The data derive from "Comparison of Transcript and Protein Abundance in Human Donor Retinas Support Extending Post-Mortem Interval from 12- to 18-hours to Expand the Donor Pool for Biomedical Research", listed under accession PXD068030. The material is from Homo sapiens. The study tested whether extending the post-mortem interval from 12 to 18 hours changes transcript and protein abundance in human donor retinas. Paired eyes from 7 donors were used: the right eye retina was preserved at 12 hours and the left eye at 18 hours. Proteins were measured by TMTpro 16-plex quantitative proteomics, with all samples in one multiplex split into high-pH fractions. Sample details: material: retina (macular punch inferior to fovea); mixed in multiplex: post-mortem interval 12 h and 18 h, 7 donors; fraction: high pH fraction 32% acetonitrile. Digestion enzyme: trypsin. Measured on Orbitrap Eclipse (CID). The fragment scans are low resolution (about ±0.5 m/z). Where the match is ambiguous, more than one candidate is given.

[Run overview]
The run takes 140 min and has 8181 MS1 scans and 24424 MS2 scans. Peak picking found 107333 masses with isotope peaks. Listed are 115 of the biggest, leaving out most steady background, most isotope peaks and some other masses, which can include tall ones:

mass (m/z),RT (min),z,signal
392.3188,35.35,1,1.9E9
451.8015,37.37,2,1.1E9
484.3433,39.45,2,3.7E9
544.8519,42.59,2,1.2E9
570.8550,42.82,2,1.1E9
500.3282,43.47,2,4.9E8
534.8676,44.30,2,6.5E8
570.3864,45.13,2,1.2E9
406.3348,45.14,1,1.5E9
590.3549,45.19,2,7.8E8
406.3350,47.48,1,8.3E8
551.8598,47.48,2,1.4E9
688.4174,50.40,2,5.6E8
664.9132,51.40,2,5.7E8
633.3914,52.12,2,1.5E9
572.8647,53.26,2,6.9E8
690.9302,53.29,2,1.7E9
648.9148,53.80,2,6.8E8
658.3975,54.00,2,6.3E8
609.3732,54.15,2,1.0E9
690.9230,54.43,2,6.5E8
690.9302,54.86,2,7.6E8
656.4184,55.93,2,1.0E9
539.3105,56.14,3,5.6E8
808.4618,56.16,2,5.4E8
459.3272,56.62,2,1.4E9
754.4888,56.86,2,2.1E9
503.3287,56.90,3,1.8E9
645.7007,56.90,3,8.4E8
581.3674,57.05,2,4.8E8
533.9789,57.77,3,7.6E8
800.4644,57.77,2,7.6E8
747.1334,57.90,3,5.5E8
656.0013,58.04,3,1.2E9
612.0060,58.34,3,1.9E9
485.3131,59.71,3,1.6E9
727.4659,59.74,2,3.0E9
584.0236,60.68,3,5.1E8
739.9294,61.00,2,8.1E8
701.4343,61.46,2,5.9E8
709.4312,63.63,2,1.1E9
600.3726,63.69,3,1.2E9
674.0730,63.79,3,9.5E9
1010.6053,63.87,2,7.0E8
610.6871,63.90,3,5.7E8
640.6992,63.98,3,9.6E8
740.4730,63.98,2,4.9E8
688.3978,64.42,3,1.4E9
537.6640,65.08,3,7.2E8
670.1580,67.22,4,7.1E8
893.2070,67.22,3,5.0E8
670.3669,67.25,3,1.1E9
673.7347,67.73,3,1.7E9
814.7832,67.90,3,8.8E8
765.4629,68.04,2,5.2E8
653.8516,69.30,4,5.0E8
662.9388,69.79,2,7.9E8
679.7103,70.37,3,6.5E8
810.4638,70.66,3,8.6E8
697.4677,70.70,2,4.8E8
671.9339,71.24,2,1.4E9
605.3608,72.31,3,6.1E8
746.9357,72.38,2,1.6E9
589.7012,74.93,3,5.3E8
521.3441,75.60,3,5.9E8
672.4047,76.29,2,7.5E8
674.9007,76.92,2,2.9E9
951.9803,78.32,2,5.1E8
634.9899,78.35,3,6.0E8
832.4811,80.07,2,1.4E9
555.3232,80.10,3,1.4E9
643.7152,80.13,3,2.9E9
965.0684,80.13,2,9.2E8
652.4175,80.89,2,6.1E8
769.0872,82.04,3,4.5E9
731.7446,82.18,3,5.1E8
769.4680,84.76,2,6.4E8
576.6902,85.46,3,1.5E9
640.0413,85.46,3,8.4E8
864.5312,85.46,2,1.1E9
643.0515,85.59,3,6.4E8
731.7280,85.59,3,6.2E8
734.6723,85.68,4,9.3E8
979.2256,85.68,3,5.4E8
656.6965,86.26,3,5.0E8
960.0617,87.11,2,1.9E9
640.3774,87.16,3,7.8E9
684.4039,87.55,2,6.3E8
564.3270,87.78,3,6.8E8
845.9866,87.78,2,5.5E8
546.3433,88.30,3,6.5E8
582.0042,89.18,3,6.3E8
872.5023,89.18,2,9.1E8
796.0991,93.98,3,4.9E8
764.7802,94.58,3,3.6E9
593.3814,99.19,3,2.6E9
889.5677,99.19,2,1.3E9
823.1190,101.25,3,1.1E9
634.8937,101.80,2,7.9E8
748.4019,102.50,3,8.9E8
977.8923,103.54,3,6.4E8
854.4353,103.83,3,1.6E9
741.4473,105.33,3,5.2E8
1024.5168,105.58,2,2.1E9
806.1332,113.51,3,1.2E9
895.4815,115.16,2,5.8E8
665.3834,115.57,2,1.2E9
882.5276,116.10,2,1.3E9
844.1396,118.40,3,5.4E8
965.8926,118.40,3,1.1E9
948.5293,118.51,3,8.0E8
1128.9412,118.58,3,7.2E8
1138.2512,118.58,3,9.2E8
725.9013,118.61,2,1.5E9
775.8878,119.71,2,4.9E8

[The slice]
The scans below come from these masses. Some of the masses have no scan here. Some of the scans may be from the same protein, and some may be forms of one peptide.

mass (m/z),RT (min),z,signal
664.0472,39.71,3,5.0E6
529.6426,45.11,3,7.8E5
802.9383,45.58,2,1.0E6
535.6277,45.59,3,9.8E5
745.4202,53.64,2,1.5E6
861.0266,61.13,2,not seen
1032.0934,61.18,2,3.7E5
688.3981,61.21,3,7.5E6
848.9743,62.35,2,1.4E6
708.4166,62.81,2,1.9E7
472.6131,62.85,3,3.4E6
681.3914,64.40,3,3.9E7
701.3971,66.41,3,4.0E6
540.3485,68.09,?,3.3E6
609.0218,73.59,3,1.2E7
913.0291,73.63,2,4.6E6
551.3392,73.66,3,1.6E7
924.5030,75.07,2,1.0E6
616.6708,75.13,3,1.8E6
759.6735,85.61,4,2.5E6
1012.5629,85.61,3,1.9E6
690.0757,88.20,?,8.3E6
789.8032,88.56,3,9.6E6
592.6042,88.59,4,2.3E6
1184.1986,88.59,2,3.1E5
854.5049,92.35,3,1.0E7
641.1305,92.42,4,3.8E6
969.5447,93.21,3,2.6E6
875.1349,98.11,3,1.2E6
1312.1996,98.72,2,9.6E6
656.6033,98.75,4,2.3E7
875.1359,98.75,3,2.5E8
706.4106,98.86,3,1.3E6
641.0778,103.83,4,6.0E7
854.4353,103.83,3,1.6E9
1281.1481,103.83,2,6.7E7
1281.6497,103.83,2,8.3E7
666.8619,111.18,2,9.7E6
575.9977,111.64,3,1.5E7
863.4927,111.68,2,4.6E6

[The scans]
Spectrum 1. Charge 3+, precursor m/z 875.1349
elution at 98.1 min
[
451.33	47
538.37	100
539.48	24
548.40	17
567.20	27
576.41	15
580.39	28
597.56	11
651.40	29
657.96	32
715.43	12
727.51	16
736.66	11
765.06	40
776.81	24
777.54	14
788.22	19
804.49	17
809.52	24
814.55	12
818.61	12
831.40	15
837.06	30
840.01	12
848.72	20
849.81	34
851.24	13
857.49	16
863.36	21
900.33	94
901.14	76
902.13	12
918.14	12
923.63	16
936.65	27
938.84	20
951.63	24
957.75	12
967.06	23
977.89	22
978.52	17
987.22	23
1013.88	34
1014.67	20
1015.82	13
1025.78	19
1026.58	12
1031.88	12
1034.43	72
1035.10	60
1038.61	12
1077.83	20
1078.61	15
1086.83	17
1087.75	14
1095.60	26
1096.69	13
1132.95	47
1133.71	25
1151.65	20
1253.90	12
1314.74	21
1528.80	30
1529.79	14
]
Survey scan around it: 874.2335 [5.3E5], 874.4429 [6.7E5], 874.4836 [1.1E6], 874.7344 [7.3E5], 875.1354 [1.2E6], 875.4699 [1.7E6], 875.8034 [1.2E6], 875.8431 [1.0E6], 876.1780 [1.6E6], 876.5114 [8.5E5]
Ranked matches:
  (+304.21)-LEWAFSLYDVDGNGTISK(+304.21) (99%)
Peak identities: 451.33 (y1) | 538.37 (y2) | 539.48 (y2 iso1) | 548.40 (y8^2) | 651.40 (y3) | 657.96 (b8^2) | 715.43 (b3-18 or b9^2) | 765.06 (b10^2) | 804.49 (b4) | 809.52 (y5) | 837.06 (y13^2) | 851.24 (b12^2) | 923.63 (y6) | 936.65 (b14^2) | 951.63 (b5) | 987.22 (b15^2) | 1034.43 (b16-18^2) | 1038.61 (b6) | 1095.60 (y8) | 1096.69 (y8 iso1) | 1151.65 (b7) | 1314.74 (b8) | 1528.80 (b10) | 1529.79 (b10 iso1)

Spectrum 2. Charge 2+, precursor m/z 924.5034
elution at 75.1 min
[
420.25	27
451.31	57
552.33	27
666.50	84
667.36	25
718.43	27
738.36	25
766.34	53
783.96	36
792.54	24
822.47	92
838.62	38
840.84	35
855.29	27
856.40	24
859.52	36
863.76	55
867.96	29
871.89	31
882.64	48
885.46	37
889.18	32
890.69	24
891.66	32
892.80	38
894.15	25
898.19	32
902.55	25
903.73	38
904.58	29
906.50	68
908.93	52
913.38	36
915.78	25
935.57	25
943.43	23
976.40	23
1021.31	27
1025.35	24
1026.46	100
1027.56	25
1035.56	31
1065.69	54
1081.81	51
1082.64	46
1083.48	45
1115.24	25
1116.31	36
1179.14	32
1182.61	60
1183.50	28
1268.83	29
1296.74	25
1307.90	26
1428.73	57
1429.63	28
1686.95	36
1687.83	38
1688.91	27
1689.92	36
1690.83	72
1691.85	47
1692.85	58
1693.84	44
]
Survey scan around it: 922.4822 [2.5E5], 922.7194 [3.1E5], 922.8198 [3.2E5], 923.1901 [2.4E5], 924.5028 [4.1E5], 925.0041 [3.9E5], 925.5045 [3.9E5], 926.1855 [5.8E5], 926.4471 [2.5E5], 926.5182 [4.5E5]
Ranked matches:
  (+304.21)-DC(+57.02)WFLGVNTK(+304.21) (99%)
Peak identities: 420.25 (b1) | 451.31 (y1) | 552.33 (y2) | 666.50 (y3) | 667.36 (y3 iso1) | 738.36 (a3) | 766.34 (b3) | 822.47 (y5) | 885.46 (a4) | 913.38 (b4) | 915.78 (p-18^2) | 935.57 (y6) | 1026.46 (b5) | 1027.56 (b5 iso1) | 1082.64 (y7) | 1182.61 (b7) | 1183.50 (b7 iso1) | 1268.83 (y8) | 1296.74 (b8) | 1428.73 (y9) | 1429.63 (y9 iso1)

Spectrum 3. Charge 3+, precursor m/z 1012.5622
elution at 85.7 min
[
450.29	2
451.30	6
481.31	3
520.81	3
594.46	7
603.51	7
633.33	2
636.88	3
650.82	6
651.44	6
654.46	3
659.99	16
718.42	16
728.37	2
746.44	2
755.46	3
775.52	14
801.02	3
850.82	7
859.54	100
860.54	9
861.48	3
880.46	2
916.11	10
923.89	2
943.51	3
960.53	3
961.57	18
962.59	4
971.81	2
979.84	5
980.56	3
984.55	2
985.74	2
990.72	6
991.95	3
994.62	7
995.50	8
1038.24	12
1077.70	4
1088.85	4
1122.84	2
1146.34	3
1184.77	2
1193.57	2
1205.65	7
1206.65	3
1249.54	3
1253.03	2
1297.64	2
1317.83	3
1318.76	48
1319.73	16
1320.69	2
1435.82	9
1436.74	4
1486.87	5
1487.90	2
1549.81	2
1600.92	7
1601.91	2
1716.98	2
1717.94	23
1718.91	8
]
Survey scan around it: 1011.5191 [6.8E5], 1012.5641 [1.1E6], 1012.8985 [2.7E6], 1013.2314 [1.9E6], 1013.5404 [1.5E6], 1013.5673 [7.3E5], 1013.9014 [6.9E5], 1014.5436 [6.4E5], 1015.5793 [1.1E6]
Ranked matches:
  (+304.21)-AVASLNTPFIPANPNM(+15.99)SPLESIK(+304.21) (99%)
Peak identities: 451.30 (y1) | 633.33 (b4) | 651.44 (y3) | 659.99 (b10^2) | 718.42 (y10^2 or a5) | 746.44 (b5) | 775.52 (y11^2) | 801.02 (b13^2) | 859.54 (y13^2) | 916.11 (y14^2) | 943.51 (b7-18) | 961.57 (b7) | 962.59 (b7 iso1) | 990.72 (y6) | 1038.24 (y16^2) | 1077.70 (y7) | 1088.85 (y17^2) | 1205.65 (b9) | 1318.76 (b10) | 1319.73 (b10 iso1) | 1435.82 (y10) | 1436.74 (y10 iso1) | 1486.87 (b12) | 1487.90 (b12 iso1) | 1549.81 (y11) | 1600.92 (b13) | 1601.91 (b13 iso1) | 1717.94 (y13) | 1718.91 (y13 iso1)

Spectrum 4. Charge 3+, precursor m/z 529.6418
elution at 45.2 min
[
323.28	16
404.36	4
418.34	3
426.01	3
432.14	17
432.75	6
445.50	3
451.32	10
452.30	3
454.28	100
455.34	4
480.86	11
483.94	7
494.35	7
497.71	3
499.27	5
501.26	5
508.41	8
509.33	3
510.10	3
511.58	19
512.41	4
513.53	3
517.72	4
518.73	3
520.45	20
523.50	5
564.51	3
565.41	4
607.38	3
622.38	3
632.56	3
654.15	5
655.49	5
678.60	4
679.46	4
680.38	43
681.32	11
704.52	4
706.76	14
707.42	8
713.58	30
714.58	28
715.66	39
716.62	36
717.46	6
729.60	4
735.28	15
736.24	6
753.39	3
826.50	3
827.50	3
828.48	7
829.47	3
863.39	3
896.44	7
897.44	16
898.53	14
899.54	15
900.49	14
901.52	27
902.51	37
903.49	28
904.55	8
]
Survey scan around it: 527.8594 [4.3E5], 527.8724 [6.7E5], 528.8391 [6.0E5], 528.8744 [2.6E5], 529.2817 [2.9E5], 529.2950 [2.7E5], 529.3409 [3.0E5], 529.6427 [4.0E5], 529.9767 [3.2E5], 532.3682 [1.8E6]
Ranked matches: no confident match

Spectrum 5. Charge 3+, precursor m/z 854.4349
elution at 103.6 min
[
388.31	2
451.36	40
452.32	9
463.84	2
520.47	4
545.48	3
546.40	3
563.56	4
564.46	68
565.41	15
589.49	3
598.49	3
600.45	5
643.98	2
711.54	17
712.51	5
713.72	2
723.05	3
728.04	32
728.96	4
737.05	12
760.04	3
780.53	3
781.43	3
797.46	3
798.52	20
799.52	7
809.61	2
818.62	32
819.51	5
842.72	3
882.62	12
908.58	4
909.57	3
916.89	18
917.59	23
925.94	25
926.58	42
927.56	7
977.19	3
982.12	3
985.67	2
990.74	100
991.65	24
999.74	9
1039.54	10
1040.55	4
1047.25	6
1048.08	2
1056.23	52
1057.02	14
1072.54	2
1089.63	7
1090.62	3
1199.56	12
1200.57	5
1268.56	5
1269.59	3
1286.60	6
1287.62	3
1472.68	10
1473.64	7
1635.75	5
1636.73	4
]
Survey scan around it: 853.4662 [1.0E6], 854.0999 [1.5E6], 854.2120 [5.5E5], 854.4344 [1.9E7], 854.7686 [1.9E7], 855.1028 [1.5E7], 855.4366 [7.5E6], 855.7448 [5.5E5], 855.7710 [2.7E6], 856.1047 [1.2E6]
Ranked matches:
  (+304.21)-FSEEELC(+57.02)SWYQSFLK(+304.21) (99%)
Peak identities: 451.36 (y1) | 545.48 (y6^2) | 564.46 (y2) | 565.41 (y2 iso1) | 600.45 (b7^2) | 643.98 (b8^2) | 711.54 (y3) | 712.51 (y3 iso1) | 728.04 (b9-18^2) | 737.05 (b9^2) | 780.53 (y4-18) | 797.46 (b4) | 798.52 (y4) | 799.52 (y4 iso1) | 818.62 (y10^2 or b10^2) | 882.62 (b11^2) | 916.89 (b12-18^2) | 925.94 (b12^2) | 926.58 (y5) | 927.56 (y5 iso1) | 990.74 (b13-18^2) | 999.74 (b13^2) | 1039.54 (b6) | 1040.55 (b6 iso1) | 1056.23 (b14^2) | 1089.63 (y6) | 1090.62 (y6 iso1) | 1199.56 (b7) | 1200.57 (b7 iso1) | 1268.56 (b8-18) | 1269.59 (b8-18 iso1) | 1286.60 (b8) | 1287.62 (b8 iso1) | 1472.68 (b9) | 1473.64 (b9 iso1) | 1635.75 (b10) | 1636.73 (b10 iso1)

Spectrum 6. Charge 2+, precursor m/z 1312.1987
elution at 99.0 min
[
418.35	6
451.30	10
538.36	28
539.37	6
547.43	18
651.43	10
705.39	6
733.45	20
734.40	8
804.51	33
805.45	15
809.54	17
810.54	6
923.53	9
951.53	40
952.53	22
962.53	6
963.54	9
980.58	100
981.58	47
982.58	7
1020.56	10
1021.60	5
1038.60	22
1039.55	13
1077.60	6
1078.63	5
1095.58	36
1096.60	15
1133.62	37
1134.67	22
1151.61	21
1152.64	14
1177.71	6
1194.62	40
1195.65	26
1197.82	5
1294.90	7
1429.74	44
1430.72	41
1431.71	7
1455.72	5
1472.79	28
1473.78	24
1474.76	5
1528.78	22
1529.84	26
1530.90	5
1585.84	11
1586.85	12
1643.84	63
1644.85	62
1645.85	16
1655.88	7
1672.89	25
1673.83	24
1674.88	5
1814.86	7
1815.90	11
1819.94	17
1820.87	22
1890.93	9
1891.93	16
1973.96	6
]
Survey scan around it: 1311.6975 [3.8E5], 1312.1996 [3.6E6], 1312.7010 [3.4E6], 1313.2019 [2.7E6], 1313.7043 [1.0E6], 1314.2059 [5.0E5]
Same neutral mass as scan 1, in a different charge state. Shared peaks include that scan's b7, b10, y1, y2, y3, y5, y6 and y8.
Ranked matches:
  (+304.21)-LEWAFSLYDVDGNGTISK(+304.21) (99%)
Peak identities: 418.35 (b1) | 451.30 (y1) | 538.36 (y2) | 539.37 (y2 iso1) | 547.43 (b2) | 651.43 (y3) | 705.39 (a3) | 733.45 (b3) | 734.40 (b3 iso1) | 804.51 (b4) | 805.45 (b4 iso1) | 809.54 (y5) | 810.54 (y5 iso1) | 923.53 (y6) | 951.53 (b5) | 952.53 (b5 iso1) | 962.53 (y7-18) | 963.54 (y7-17) | 980.58 (y7) | 981.58 (y7 iso1) | 1020.56 (b6-18) | 1021.60 (b6-18 iso1) | 1038.60 (b6) | 1039.55 (b6 iso1) | 1077.60 (y8-18) | 1095.58 (y8) | 1096.60 (y8 iso1) | 1133.62 (b7-18) | 1134.67 (b7-18 iso1) | 1151.61 (b7) | 1152.64 (b7 iso1) | 1177.71 (y9-17) | 1194.62 (y9) | 1195.65 (y9 iso1) | 1429.74 (b9) | 1430.72 (b9 iso1) | 1455.72 (y11-17) | 1472.79 (y11) | 1473.78 (y11 iso1) | 1528.78 (b10) | 1529.84 (b10 iso1) | 1585.84 (y12) | 1586.85 (y12 iso1) | 1643.84 (b11) | 1644.85 (b11 iso1) | 1655.88 (y13-17) | 1672.89 (y13) | 1673.83 (y13 iso1) | 1814.86 (b13) | 1819.94 (y14) | 1820.87 (y14 iso1) | 1890.93 (y15)

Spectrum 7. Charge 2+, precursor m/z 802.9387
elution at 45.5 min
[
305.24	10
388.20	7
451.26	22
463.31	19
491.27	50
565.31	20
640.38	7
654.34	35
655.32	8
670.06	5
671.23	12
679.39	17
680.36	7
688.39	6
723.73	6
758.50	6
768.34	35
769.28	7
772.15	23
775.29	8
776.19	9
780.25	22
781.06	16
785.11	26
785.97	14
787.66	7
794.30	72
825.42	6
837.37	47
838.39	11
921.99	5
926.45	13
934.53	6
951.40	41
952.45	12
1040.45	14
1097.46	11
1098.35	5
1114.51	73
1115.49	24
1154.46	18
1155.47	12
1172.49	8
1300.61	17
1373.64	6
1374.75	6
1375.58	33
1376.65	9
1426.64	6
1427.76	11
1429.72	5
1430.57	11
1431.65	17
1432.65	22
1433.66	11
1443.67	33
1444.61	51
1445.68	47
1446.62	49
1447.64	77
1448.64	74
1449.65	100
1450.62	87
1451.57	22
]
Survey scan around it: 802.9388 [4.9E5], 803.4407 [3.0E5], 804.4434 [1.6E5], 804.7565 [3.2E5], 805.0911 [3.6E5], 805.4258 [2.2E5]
Ranked matches:
  (+304.21)-WYNGTNNK(+304.21) (99%)
Peak identities: 451.26 (y1) | 463.31 (a1) | 491.27 (b1) | 565.31 (y2) | 654.34 (b2) | 655.32 (b2 iso1) | 679.39 (y3) | 680.36 (y3 iso1) | 768.34 (b3) | 769.28 (b3 iso1) | 780.25 (y4) | 794.30 (p-18^2) | 825.42 (b4) | 837.37 (y5) | 838.39 (y5 iso1) | 926.45 (b5) | 934.53 (y6-17) | 951.40 (y6) | 952.45 (y6 iso1) | 1040.45 (b6) | 1097.46 (y7-17) | 1098.35 (y7-17 iso1) | 1114.51 (y7) | 1115.49 (y7 iso1) | 1154.46 (b7) | 1155.47 (b7 iso1)

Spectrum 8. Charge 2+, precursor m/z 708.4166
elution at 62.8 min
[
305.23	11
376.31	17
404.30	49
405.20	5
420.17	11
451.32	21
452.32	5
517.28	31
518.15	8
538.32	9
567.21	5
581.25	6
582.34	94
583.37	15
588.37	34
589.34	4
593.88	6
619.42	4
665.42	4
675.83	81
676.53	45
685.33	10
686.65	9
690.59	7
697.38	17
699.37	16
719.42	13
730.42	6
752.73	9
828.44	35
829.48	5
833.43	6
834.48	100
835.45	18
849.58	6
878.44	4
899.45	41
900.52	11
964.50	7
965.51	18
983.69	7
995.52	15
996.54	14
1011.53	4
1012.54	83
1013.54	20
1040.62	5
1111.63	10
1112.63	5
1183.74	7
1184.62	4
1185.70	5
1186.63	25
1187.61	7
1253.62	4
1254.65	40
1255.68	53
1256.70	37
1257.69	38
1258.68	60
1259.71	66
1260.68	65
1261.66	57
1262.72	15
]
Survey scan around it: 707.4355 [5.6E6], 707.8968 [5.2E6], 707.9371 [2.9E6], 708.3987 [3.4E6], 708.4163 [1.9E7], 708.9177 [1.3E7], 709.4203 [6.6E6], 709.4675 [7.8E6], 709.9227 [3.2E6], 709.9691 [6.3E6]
Ranked matches:
  (+304.21)-VLAMDMK(+304.21) (99%)
Peak identities: 376.31 (a1) | 404.30 (b1) | 405.20 (b1 iso1) | 451.32 (y1) | 452.32 (y1 iso1) | 517.28 (b2) | 518.15 (b2 iso1) | 582.34 (y2) | 583.37 (y2 iso1) | 588.37 (b3) | 589.34 (b3 iso1) | 697.38 (y3) | 699.37 (p-18^2) | 719.42 (b4) | 828.44 (y4) | 829.48 (y4 iso1) | 834.48 (b5) | 835.45 (b5 iso1) | 899.45 (y5) | 900.52 (y5 iso1) | 965.51 (b6) | 995.52 (y6-17) | 1012.54 (y6) | 1013.54 (y6 iso1)

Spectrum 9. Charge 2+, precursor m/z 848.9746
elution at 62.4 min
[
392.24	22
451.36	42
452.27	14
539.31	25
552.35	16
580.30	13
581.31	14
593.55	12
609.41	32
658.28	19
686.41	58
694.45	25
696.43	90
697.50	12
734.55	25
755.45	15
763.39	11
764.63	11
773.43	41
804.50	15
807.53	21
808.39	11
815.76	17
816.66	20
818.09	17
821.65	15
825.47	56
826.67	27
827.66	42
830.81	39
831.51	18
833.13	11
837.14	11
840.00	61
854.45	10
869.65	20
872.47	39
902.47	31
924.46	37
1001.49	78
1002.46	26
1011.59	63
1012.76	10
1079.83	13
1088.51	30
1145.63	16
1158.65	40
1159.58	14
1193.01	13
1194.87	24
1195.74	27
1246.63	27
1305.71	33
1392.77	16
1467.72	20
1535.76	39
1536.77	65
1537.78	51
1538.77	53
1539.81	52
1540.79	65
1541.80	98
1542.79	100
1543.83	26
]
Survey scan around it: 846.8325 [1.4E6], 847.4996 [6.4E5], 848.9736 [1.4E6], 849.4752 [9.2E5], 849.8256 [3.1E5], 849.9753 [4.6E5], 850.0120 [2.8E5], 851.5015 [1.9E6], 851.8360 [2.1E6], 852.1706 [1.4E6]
Ranked matches:
  (+304.21)-SFFSVESGTK(+304.21) (99%)
Peak identities: 392.24 (b1) | 451.36 (y1) | 452.27 (y1 iso1) | 539.31 (b2) | 552.35 (y2) | 580.30 (y8^2) | 609.41 (y3) | 658.28 (a3) | 686.41 (b3) | 696.43 (y4) | 697.50 (y4 iso1) | 755.45 (b4-18) | 773.43 (b4) | 807.53 (y5-18) | 808.39 (y5-18 iso1) | 825.47 (y5) | 826.67 (y5 iso1) | 840.00 (p-18^2) | 854.45 (b5-18) | 872.47 (b5) | 924.46 (y6) | 1001.49 (b6) | 1002.46 (b6 iso1) | 1011.59 (y7) | 1012.76 (y7 iso1) | 1088.51 (b7) | 1145.63 (b8) | 1158.65 (y8) | 1159.58 (y8 iso1) | 1246.63 (b9) | 1305.71 (y9)

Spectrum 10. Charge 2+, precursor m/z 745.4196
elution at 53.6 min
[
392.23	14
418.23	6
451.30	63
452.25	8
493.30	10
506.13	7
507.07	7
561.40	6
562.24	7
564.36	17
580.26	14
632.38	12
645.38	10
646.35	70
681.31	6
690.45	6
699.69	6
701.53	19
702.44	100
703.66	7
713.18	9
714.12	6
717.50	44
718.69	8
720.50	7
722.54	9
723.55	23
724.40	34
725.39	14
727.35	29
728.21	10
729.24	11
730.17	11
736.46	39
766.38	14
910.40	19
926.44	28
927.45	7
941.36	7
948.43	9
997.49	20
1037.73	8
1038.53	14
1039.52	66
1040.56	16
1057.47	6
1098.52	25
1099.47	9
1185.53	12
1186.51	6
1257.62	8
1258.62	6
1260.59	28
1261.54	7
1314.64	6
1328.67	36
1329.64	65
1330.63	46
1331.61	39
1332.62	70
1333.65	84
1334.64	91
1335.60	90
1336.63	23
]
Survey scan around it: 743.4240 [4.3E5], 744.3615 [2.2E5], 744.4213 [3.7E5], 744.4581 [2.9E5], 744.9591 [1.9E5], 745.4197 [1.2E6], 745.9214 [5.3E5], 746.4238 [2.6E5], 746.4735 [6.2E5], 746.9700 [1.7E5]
Ranked matches:
  (+304.21)-STSWC(+57.02)IK(+304.21) (99%)
Peak identities: 392.23 (b1) | 451.30 (y1) | 452.25 (y1 iso1) | 493.30 (b2) | 562.24 (b3-18) | 564.36 (y2) | 580.26 (b3) | 724.40 (y3) | 725.39 (y3 iso1) | 736.46 (p-18^2) | 766.38 (b4) | 910.40 (y4) | 926.44 (b5) | 927.45 (b5 iso1) | 997.49 (y5) | 1039.52 (b6) | 1040.56 (b6 iso1) | 1098.52 (y6) | 1099.47 (y6 iso1)

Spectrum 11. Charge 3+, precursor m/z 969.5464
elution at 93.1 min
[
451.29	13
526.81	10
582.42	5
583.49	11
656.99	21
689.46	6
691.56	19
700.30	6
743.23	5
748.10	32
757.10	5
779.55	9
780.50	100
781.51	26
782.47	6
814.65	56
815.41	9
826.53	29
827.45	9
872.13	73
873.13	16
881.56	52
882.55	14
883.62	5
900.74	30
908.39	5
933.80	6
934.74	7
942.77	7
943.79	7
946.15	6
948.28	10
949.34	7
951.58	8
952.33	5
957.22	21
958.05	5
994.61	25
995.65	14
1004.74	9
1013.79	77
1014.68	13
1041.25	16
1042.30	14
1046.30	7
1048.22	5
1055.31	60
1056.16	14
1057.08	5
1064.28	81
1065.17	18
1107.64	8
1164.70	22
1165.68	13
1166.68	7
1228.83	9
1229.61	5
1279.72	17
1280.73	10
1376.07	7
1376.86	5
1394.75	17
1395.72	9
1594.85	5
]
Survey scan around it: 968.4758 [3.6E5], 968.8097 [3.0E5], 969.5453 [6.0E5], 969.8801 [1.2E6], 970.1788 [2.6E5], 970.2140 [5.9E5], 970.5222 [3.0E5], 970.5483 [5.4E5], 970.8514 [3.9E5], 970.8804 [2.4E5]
Ranked matches:
  (+304.21)-GITLHPELFSIDN(+0.98)GLLTPTMK(+304.21) (99%)
Peak identities: 451.29 (y1) | 526.81 (b7^2) | 582.42 (y2) | 583.49 (b8^2) | 656.99 (b9^2) | 689.46 (b4) | 691.56 (b10-18^2) | 700.30 (b10^2) | 748.10 (b11-18^2) | 757.10 (b11^2) | 780.50 (y4) | 781.51 (y4 iso1) | 814.65 (b12^2) | 826.53 (b5) | 827.45 (b5 iso1) | 872.13 (b13^2) | 881.56 (y5) | 882.55 (y5 iso1) | 900.74 (b14^2) | 957.22 (b15^2) | 994.61 (y6) | 995.65 (y6 iso1) | 1004.74 (b16-18^2) | 1013.79 (b16^2) | 1041.25 (y16^2) | 1055.31 (b17-18^2) | 1064.28 (b17^2) | 1107.64 (y7) | 1164.70 (y8) | 1228.83 (b20^2) | 1279.72 (y9) | 1280.73 (y9 iso1) | 1394.75 (y10) | 1395.72 (y10 iso1) | 1594.85 (y12)

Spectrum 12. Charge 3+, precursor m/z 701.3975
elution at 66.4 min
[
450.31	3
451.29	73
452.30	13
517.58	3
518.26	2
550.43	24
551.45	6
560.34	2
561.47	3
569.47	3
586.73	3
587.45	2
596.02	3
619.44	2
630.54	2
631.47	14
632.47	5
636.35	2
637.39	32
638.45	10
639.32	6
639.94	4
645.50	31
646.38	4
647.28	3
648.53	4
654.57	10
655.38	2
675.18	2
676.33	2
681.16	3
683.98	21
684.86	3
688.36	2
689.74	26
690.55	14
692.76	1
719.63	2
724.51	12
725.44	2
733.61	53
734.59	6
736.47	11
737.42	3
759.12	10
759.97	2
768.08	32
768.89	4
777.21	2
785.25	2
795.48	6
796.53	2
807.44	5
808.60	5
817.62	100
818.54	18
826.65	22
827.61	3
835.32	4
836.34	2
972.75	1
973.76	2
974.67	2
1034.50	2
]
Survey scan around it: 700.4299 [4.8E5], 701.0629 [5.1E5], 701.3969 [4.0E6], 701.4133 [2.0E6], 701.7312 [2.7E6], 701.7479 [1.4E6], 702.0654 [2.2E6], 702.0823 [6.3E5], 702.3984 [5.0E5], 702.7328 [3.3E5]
Ranked matches:
  (+304.21)-SGNIINMSSVASSVK(+304.21) (99%)
Peak identities: 451.29 (y1) | 452.30 (y1 iso1) | 550.43 (y2) | 551.45 (y2 iso1) | 637.39 (y3) | 638.45 (y3 iso1) | 645.50 (b10-18^2) | 654.57 (b10^2) | 689.74 (b11^2) | 724.51 (y4) | 725.44 (y4 iso1) | 733.61 (b12^2) | 768.08 (b13-18^2) | 795.48 (y5) | 796.53 (y5 iso1) | 817.62 (b14-18^2) | 826.65 (b14^2)

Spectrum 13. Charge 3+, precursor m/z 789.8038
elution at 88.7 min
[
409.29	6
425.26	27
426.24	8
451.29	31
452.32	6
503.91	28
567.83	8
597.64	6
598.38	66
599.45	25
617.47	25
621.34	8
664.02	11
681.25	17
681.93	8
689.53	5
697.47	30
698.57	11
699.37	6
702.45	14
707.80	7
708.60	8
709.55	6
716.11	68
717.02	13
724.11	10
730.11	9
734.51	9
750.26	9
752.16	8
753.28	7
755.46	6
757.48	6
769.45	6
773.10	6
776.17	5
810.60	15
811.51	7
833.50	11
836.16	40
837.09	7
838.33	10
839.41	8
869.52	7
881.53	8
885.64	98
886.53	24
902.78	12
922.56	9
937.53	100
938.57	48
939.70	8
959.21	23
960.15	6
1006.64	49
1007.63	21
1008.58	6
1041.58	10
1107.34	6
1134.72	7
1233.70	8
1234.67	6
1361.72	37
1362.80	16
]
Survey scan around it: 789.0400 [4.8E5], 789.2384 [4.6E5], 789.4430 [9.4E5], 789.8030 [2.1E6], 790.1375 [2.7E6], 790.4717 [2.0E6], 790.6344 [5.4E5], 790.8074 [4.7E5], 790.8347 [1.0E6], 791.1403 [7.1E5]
Ranked matches:
  (+304.21)-SVFAEVPQAQPVLVFK(+304.21) (99%)
Peak identities: 451.29 (y1) | 452.32 (y1 iso1) | 503.91 (y6^2) | 567.83 (y7^2) | 598.38 (y2) | 599.45 (y2 iso1) | 617.47 (b9^2) | 681.25 (b10^2) | 697.47 (y3) | 698.57 (y3 iso1) | 716.11 (y10^2) | 730.11 (b11^2) | 810.60 (y4) | 811.51 (y4 iso1) | 836.16 (b13^2) | 838.33 (b5) | 885.64 (b14^2) | 937.53 (b6) | 938.57 (b6 iso1) | 959.21 (b15^2) | 1006.64 (y6) | 1007.63 (y6 iso1) | 1134.72 (y7) | 1233.70 (b9) | 1234.67 (b9 iso1) | 1361.72 (b10) | 1362.80 (b10 iso1)

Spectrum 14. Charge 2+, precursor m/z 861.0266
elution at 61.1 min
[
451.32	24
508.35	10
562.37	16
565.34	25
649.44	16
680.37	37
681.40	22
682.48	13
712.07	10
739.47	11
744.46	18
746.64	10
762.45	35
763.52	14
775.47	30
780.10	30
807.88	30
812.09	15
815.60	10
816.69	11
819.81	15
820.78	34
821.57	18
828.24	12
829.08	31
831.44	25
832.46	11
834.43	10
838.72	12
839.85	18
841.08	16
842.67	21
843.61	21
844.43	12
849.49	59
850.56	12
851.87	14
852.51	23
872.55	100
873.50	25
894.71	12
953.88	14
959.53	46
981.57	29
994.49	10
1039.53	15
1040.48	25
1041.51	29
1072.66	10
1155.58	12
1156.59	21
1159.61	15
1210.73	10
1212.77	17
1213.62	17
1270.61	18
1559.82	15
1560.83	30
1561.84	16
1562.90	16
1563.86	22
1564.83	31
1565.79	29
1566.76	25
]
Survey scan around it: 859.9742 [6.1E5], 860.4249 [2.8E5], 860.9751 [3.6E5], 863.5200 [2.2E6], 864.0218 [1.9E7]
Ranked matches:
  (+304.21)-GSLSLSPPLNK(+304.21) (99%)
Peak identities: 451.32 (y1) | 562.37 (b3) | 565.34 (y2) | 649.44 (b4) | 680.37 (y10^2) | 744.46 (b5-18) | 762.45 (b5) | 763.52 (b5 iso1) | 775.47 (y4) | 831.44 (b6-18) | 832.46 (b6-18 iso1) | 849.49 (b6) | 850.56 (b6 iso1) | 851.87 (p-18^2) | 872.55 (y5) | 873.50 (y5 iso1) | 959.53 (y6) | 1072.66 (y7) | 1156.59 (b9) | 1159.61 (y8) | 1270.61 (b10)

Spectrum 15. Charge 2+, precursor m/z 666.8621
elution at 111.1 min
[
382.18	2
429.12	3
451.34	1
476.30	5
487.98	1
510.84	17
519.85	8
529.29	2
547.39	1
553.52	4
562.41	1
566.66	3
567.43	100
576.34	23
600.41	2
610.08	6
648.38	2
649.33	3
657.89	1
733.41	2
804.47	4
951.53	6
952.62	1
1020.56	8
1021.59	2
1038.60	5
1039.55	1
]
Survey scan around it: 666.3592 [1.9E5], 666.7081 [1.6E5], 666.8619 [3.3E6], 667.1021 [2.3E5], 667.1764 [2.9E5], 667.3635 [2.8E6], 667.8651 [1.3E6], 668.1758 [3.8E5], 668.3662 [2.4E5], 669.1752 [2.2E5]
Relative to scan 6, this peptide measures about 1290.67 Da lighter. The peaks in common include that scan's b2, b3, b4, b5 and b6. Moved by the same mass: scan 6's y13 to 382.18 (y3 here).
Ranked matches:
  (+304.21)-LEWAFSLY (99%)
Peak identities: 382.18 (y3) | 547.39 (b2) | 733.41 (b3) | 804.47 (b4) | 951.53 (b5) | 952.62 (b5 iso1) | 1020.56 (b6-18) | 1038.60 (b6) | 1039.55 (b6 iso1)

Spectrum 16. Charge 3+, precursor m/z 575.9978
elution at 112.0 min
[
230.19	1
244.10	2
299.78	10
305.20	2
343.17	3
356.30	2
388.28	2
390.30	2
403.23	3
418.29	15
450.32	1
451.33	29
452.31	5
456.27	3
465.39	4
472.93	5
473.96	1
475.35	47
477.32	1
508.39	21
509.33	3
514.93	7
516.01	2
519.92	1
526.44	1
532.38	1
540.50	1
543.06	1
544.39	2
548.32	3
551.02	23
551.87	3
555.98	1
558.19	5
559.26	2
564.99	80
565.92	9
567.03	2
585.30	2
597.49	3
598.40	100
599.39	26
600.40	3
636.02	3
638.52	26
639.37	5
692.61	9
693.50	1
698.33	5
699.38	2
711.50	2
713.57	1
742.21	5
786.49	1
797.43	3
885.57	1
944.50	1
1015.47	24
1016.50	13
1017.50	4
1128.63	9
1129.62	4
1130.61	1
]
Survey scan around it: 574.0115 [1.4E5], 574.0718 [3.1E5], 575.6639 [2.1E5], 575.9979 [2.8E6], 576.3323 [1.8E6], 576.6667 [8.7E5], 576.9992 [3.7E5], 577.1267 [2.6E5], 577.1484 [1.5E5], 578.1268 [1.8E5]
Ranked matches:
  NEVLEIVM(+15.99)AIFK(+304.21) (99%)
Peak identities: 244.10 (b2) | 299.78 (y2^2) | 343.17 (b3) | 356.30 (y3^2) | 390.30 (b7-18^2) | 451.33 (y1) | 452.31 (y1 iso1) | 456.27 (b4) | 465.39 (y5^2) | 472.93 (b8^2) | 508.39 (b9^2) | 514.93 (y6^2) | 564.99 (b10^2) | 598.40 (y2) | 599.39 (y2 iso1) | 636.02 (y8^2) | 638.52 (b11^2) | 692.61 (y9^2) | 698.33 (b6) | 699.38 (b6 iso1) | 742.21 (y10^2) | 797.43 (b7) | 944.50 (b8) | 1015.47 (b9) | 1016.50 (b9 iso1) | 1128.63 (b10) | 1129.62 (b10 iso1)

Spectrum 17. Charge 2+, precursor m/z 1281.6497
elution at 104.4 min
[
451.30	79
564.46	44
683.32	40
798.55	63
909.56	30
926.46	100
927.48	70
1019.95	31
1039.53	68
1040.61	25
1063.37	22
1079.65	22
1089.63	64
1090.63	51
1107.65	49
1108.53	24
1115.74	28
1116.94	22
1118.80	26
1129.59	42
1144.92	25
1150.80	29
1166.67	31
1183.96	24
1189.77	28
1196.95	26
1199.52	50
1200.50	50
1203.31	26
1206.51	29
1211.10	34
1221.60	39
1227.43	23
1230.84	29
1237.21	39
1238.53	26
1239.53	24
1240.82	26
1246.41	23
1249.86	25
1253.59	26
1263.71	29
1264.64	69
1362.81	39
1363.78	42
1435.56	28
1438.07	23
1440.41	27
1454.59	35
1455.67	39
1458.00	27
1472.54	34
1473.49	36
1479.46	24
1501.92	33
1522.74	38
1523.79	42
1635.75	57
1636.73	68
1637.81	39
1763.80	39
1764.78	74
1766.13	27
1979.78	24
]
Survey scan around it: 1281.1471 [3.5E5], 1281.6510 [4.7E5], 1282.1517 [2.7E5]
Ranked matches:
  (+304.21)-FSEEELC(+57.02)SWYQSFLK(+304.21) via the M+1 peak (85%)
  (+304.21)-FSEEELC(+57.02)SWYQ(+0.98)SFLK(+304.21) (10%)
Peak identities (best match): 451.30 (y1) | 564.46 (y2) | 798.55 (y4) | 909.56 (y5-17) | 926.46 (b5) | 927.48 (b5 iso1) | 1039.53 (b6) | 1040.61 (b6 iso1) | 1089.63 (y6) | 1090.63 (y6 iso1) | 1199.52 (b7) | 1362.81 (y8) | 1363.78 (y8 iso1) | 1472.54 (b9) | 1473.49 (b9 iso1) | 1522.74 (y9) | 1523.79 (y9 iso1) | 1635.75 (b10 or y10) | 1763.80 (b11) | 1764.78 (y11)

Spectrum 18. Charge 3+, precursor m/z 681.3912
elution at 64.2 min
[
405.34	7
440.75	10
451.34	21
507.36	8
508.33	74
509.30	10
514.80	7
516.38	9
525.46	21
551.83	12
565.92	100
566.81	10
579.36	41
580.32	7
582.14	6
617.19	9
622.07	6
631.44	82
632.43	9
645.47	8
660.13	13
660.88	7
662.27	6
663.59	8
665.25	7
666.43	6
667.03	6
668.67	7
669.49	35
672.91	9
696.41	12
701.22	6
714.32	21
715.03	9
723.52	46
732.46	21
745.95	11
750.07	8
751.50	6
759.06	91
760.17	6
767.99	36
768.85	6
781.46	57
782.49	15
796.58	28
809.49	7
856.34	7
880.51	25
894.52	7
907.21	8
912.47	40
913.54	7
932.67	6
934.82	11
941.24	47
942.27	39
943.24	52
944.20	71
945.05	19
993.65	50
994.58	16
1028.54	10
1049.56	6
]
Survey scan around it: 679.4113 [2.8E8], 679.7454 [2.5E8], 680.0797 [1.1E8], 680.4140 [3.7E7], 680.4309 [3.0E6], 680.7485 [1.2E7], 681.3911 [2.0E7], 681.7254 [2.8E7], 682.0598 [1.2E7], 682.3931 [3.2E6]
Ranked matches:
  (+304.21)-EYVIALHMTTAGK(+304.21) (99%)
Peak identities: 451.34 (y1) | 508.33 (y2) | 509.30 (y2 iso1) | 516.38 (y7-18^2) | 525.46 (y7^2) | 565.92 (b7^2) | 579.36 (y3) | 580.32 (y3 iso1) | 631.44 (b8^2) | 672.91 (b9-18^2) | 696.41 (b3) | 723.52 (y11^2) | 732.46 (b10^2) | 759.06 (b11-18^2) | 767.99 (b11^2) | 781.46 (y5) | 782.49 (y5 iso1) | 796.58 (b12^2) | 809.49 (b4) | 880.51 (b5) | 894.52 (y6-18) | 912.47 (y6) | 913.54 (y6 iso1) | 993.65 (b6) | 994.58 (b6 iso1) | 1049.56 (y7)

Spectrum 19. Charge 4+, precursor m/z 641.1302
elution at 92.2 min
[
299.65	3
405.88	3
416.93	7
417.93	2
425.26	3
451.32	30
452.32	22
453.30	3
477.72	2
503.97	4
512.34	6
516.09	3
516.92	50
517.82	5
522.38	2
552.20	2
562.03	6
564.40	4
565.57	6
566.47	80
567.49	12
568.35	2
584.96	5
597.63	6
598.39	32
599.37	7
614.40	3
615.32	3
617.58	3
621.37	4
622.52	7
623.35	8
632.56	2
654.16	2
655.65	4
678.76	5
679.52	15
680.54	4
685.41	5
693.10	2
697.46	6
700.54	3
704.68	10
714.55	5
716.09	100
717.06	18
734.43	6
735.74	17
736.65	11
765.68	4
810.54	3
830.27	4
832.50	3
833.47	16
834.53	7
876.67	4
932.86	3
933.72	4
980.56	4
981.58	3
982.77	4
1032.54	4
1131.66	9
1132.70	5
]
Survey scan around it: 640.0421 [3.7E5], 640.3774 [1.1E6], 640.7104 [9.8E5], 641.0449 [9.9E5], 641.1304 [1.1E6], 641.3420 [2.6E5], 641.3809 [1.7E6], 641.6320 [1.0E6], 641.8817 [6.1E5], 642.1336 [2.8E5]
Relative to scan 13, this peptide measures about 194.10 Da heavier. Shared peaks include scan 13's y1, y2, y3, y4 and y10^2. Moved by the same mass: that scan's b5 to 1032.54 (b7 here), b6 to 1131.66 (b8 here).
Ranked matches:
  (+304.21)-PPSVFAEVPQAQPVLVFK(+304.21) (99%)
Peak identities: 451.32 (y1) | 516.92 (b7^2) | 566.47 (b8^2) | 598.39 (y2) | 599.37 (y2 iso1) | 685.41 (b4) | 697.46 (y3) | 716.09 (y10^2) | 765.68 (y11^2) | 810.54 (y4) | 832.50 (b5) | 1032.54 (b7) | 1131.66 (b8) | 1132.70 (b8 iso1)

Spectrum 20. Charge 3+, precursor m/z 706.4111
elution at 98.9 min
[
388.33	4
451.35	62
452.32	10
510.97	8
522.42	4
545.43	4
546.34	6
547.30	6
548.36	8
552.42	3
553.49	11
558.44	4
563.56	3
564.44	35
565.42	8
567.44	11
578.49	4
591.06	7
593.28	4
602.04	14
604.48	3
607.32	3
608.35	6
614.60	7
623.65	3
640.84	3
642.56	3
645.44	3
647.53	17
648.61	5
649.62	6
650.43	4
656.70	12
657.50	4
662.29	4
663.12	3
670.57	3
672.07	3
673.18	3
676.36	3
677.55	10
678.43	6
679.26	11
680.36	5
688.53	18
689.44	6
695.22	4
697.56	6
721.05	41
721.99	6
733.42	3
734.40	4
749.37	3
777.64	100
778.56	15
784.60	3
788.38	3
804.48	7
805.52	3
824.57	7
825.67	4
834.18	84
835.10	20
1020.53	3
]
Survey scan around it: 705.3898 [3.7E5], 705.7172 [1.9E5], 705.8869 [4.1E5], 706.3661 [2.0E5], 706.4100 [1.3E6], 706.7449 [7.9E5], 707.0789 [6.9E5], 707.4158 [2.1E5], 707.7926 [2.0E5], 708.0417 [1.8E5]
Ranked matches:
  (+304.21)-SLDESALC(+57.02)IFILK(+304.21) (99%)
Peak identities: 451.35 (y1) | 452.32 (y1 iso1) | 564.44 (y2) | 565.42 (y2 iso1) | 647.53 (b9^2) | 677.55 (y3) | 721.05 (b10^2) | 777.64 (b11^2) | 824.57 (y4) | 825.67 (y4 iso1) | 834.18 (b12^2) | 1020.53 (b7)

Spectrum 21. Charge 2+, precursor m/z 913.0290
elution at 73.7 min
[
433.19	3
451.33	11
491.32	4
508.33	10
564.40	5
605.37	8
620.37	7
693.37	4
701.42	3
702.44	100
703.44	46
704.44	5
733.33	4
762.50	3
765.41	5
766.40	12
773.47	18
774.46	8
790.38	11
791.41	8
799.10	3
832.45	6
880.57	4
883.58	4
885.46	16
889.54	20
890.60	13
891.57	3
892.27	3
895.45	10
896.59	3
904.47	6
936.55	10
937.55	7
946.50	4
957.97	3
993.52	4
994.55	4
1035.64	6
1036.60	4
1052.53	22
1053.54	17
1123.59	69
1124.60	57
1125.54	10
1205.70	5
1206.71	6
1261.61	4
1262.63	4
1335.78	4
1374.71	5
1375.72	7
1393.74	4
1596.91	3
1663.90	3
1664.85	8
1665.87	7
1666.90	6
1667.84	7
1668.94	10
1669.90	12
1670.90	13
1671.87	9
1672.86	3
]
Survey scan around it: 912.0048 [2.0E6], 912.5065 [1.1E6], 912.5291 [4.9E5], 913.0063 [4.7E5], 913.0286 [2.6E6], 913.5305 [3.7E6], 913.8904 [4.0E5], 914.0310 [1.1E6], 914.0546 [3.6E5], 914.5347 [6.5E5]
Ranked matches:
  (+304.21)-WEGLVYAPPGK(+304.21) (99%)
Peak identities: 451.33 (y1) | 508.33 (y2) | 605.37 (y3) | 620.37 (b2) | 702.44 (y4) | 703.44 (y4 iso1) | 762.50 (a4) | 773.47 (y5) | 774.46 (y5 iso1) | 790.38 (b4) | 889.54 (b5) | 890.60 (b5 iso1) | 936.55 (y6) | 937.55 (y6 iso1) | 1035.64 (y7) | 1036.60 (y7 iso1) | 1052.53 (b6) | 1053.54 (b6 iso1) | 1123.59 (b7) | 1124.60 (b7 iso1) | 1205.70 (y9) | 1374.71 (b10)

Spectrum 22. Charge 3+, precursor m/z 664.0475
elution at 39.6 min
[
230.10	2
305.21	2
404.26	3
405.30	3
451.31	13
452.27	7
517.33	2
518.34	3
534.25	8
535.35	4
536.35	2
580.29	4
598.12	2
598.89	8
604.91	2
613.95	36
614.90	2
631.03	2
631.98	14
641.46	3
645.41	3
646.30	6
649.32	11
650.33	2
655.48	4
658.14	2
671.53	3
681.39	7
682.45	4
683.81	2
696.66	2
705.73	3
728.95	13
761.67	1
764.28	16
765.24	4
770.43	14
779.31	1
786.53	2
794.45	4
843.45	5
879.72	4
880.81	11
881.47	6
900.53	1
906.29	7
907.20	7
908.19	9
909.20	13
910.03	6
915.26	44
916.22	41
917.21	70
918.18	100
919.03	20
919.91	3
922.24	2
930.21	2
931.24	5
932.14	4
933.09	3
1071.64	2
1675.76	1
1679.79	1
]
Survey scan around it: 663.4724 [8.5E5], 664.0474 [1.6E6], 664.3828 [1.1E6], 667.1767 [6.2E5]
Ranked matches:
  (+304.21)-NDDDK(+304.21)LTEK(+304.21) (99%)
Peak identities: 451.31 (y1) | 517.33 (b2-17) | 534.25 (b2) | 580.29 (y2) | 598.89 (b5^2) | 613.95 (y5^2) | 646.30 (b6-18^2) | 649.32 (b3) | 650.33 (b3 iso1) | 655.48 (b6^2) | 658.14 (p-18^3) | 671.53 (y6^2) | 681.39 (y3) | 682.45 (y3 iso1) | 705.73 (b7^2) | 728.95 (y7^2) | 764.28 (b4) | 765.24 (b4 iso1) | 770.43 (b8^2) | 794.45 (y4)

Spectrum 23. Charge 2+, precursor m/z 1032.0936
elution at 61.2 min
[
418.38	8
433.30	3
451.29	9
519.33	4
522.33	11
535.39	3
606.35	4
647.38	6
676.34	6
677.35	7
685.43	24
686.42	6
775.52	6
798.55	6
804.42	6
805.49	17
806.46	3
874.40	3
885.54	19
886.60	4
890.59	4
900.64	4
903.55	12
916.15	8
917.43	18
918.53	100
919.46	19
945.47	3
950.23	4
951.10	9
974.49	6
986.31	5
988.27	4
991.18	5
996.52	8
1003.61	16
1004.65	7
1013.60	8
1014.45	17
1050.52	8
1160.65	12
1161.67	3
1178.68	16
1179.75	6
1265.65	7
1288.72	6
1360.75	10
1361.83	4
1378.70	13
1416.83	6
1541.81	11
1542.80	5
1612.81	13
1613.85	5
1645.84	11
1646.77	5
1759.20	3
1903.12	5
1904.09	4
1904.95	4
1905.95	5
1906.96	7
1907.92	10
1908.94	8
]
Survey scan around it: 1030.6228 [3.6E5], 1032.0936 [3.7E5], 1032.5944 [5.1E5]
Ranked matches:
  (+304.21)-ITQQQFQSIYAK(+304.21) (99%)
Peak identities: 418.38 (b1) | 433.30 (y1-18) | 451.29 (y1) | 519.33 (b2) | 522.33 (y2) | 647.38 (b3) | 685.43 (y3) | 686.42 (y3 iso1) | 775.52 (b4) | 798.55 (y4) | 885.54 (y5 or b5-18) | 903.55 (b5) | 996.52 (y6-17) | 1013.60 (y6) | 1050.52 (b6) | 1160.65 (y7) | 1178.68 (b7) | 1179.75 (b7 iso1) | 1265.65 (b8) | 1288.72 (y8) | 1360.75 (b9-18) | 1378.70 (b9) | 1416.83 (y9) | 1541.81 (b10) | 1542.80 (b10 iso1) | 1612.81 (b11) | 1613.85 (b11 iso1) | 1645.84 (y11) | 1646.77 (y11 iso1)

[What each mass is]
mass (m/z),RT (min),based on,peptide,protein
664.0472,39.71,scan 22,(+304.21)-NDDDK(+304.21)LTEK(+304.21),RCVRN
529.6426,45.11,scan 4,no label,-
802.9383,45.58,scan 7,(+304.21)-WYNGTNNK(+304.21),GOT1
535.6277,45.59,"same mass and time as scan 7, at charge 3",(+304.21)-WYNGTNNK(+304.21),GOT1
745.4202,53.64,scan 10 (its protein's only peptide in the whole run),(+304.21)-STSWC(+57.02)IK(+304.21),SORCS2 (rests on one peptide)
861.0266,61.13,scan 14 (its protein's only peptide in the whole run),(+304.21)-GSLSLSPPLNK(+304.21),IFT22 (rests on one peptide)
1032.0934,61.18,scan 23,(+304.21)-ITQQQFQSIYAK(+304.21),RCVRN
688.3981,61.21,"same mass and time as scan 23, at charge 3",(+304.21)-ITQQQFQSIYAK(+304.21),RCVRN
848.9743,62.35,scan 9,(+304.21)-SFFSVESGTK(+304.21),ZNF638
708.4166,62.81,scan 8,(+304.21)-VLAMDMK(+304.21),EPHX2
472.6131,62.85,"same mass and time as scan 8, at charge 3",(+304.21)-VLAMDMK(+304.21),EPHX2
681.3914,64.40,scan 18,(+304.21)-EYVIALHMTTAGK(+304.21),RCVRN
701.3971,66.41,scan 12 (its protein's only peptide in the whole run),(+304.21)-SGNIINMSSVASSVK(+304.21),BDH2 (rests on one peptide)
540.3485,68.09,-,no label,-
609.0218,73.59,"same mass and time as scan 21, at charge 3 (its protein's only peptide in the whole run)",(+304.21)-WEGLVYAPPGK(+304.21),THRAP3 (rests on one peptide)
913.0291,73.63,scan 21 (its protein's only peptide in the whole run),(+304.21)-WEGLVYAPPGK(+304.21),THRAP3 (rests on one peptide)
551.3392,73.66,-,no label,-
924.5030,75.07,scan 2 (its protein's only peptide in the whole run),(+304.21)-DC(+57.02)WFLGVNTK(+304.21),EYS (rests on one peptide)
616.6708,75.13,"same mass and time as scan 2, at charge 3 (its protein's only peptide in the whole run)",(+304.21)-DC(+57.02)WFLGVNTK(+304.21),EYS (rests on one peptide)
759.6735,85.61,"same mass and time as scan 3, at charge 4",(+304.21)-AVASLNTPFIPANPNM(+15.99)SPLESIK(+304.21),EPHX2
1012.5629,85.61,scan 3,(+304.21)-AVASLNTPFIPANPNM(+15.99)SPLESIK(+304.21),EPHX2
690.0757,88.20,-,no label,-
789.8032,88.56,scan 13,(+304.21)-SVFAEVPQAQPVLVFK(+304.21),GOT1
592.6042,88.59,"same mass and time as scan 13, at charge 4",(+304.21)-SVFAEVPQAQPVLVFK(+304.21),GOT1
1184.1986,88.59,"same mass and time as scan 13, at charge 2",(+304.21)-SVFAEVPQAQPVLVFK(+304.21),GOT1
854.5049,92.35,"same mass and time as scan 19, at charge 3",(+304.21)-PPSVFAEVPQAQPVLVFK(+304.21),GOT1
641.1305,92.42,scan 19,(+304.21)-PPSVFAEVPQAQPVLVFK(+304.21),GOT1
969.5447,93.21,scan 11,(+304.21)-GITLHPELFSIDN(+0.98)GLLTPTMK(+304.21),ACSL1
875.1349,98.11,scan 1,(+304.21)-LEWAFSLYDVDGNGTISK(+304.21),RCVRN
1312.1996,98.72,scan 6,(+304.21)-LEWAFSLYDVDGNGTISK(+304.21),RCVRN
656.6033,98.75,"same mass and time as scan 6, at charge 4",(+304.21)-LEWAFSLYDVDGNGTISK(+304.21),RCVRN
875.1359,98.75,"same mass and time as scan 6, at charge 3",(+304.21)-LEWAFSLYDVDGNGTISK(+304.21),RCVRN
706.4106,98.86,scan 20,(+304.21)-SLDESALC(+57.02)IFILK(+304.21),PLXNA4
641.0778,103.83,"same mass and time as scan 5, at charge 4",(+304.21)-FSEEELC(+57.02)SWYQSFLK(+304.21),RCVRN
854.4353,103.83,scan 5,(+304.21)-FSEEELC(+57.02)SWYQSFLK(+304.21),RCVRN
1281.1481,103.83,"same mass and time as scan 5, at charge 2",(+304.21)-FSEEELC(+57.02)SWYQSFLK(+304.21),RCVRN
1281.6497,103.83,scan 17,(+304.21)-FSEEELC(+57.02)SWYQSFLK(+304.21) via the M+1 peak,RCVRN
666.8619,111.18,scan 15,(+304.21)-LEWAFSLY,RCVRN
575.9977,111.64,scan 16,NEVLEIVM(+15.99)AIFK(+304.21),RCVRN
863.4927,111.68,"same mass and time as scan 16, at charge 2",NEVLEIVM(+15.99)AIFK(+304.21),RCVRN

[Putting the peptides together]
- Scans 1, 5, 6, 15, 16, 17, 18, 22 and 23: 7 peptides of Recoverin (RCVRN, P35243). These scans cover residues 23-37, 44-55, 85-97, 102-131 and 162-170 of its 200 residues.
- Scans 3 and 8: 2 peptides of Bifunctional epoxide hydrolase 2 (EPHX2, P34913). These scans cover residues 288-294 and 354-376 of its 555 residues.
- Scans 7, 13 and 19: 3 peptides of Aspartate aminotransferase, cytoplasmic (GOT1, P17174). These scans cover residues 3-20 and 123-130 of its 413 residues.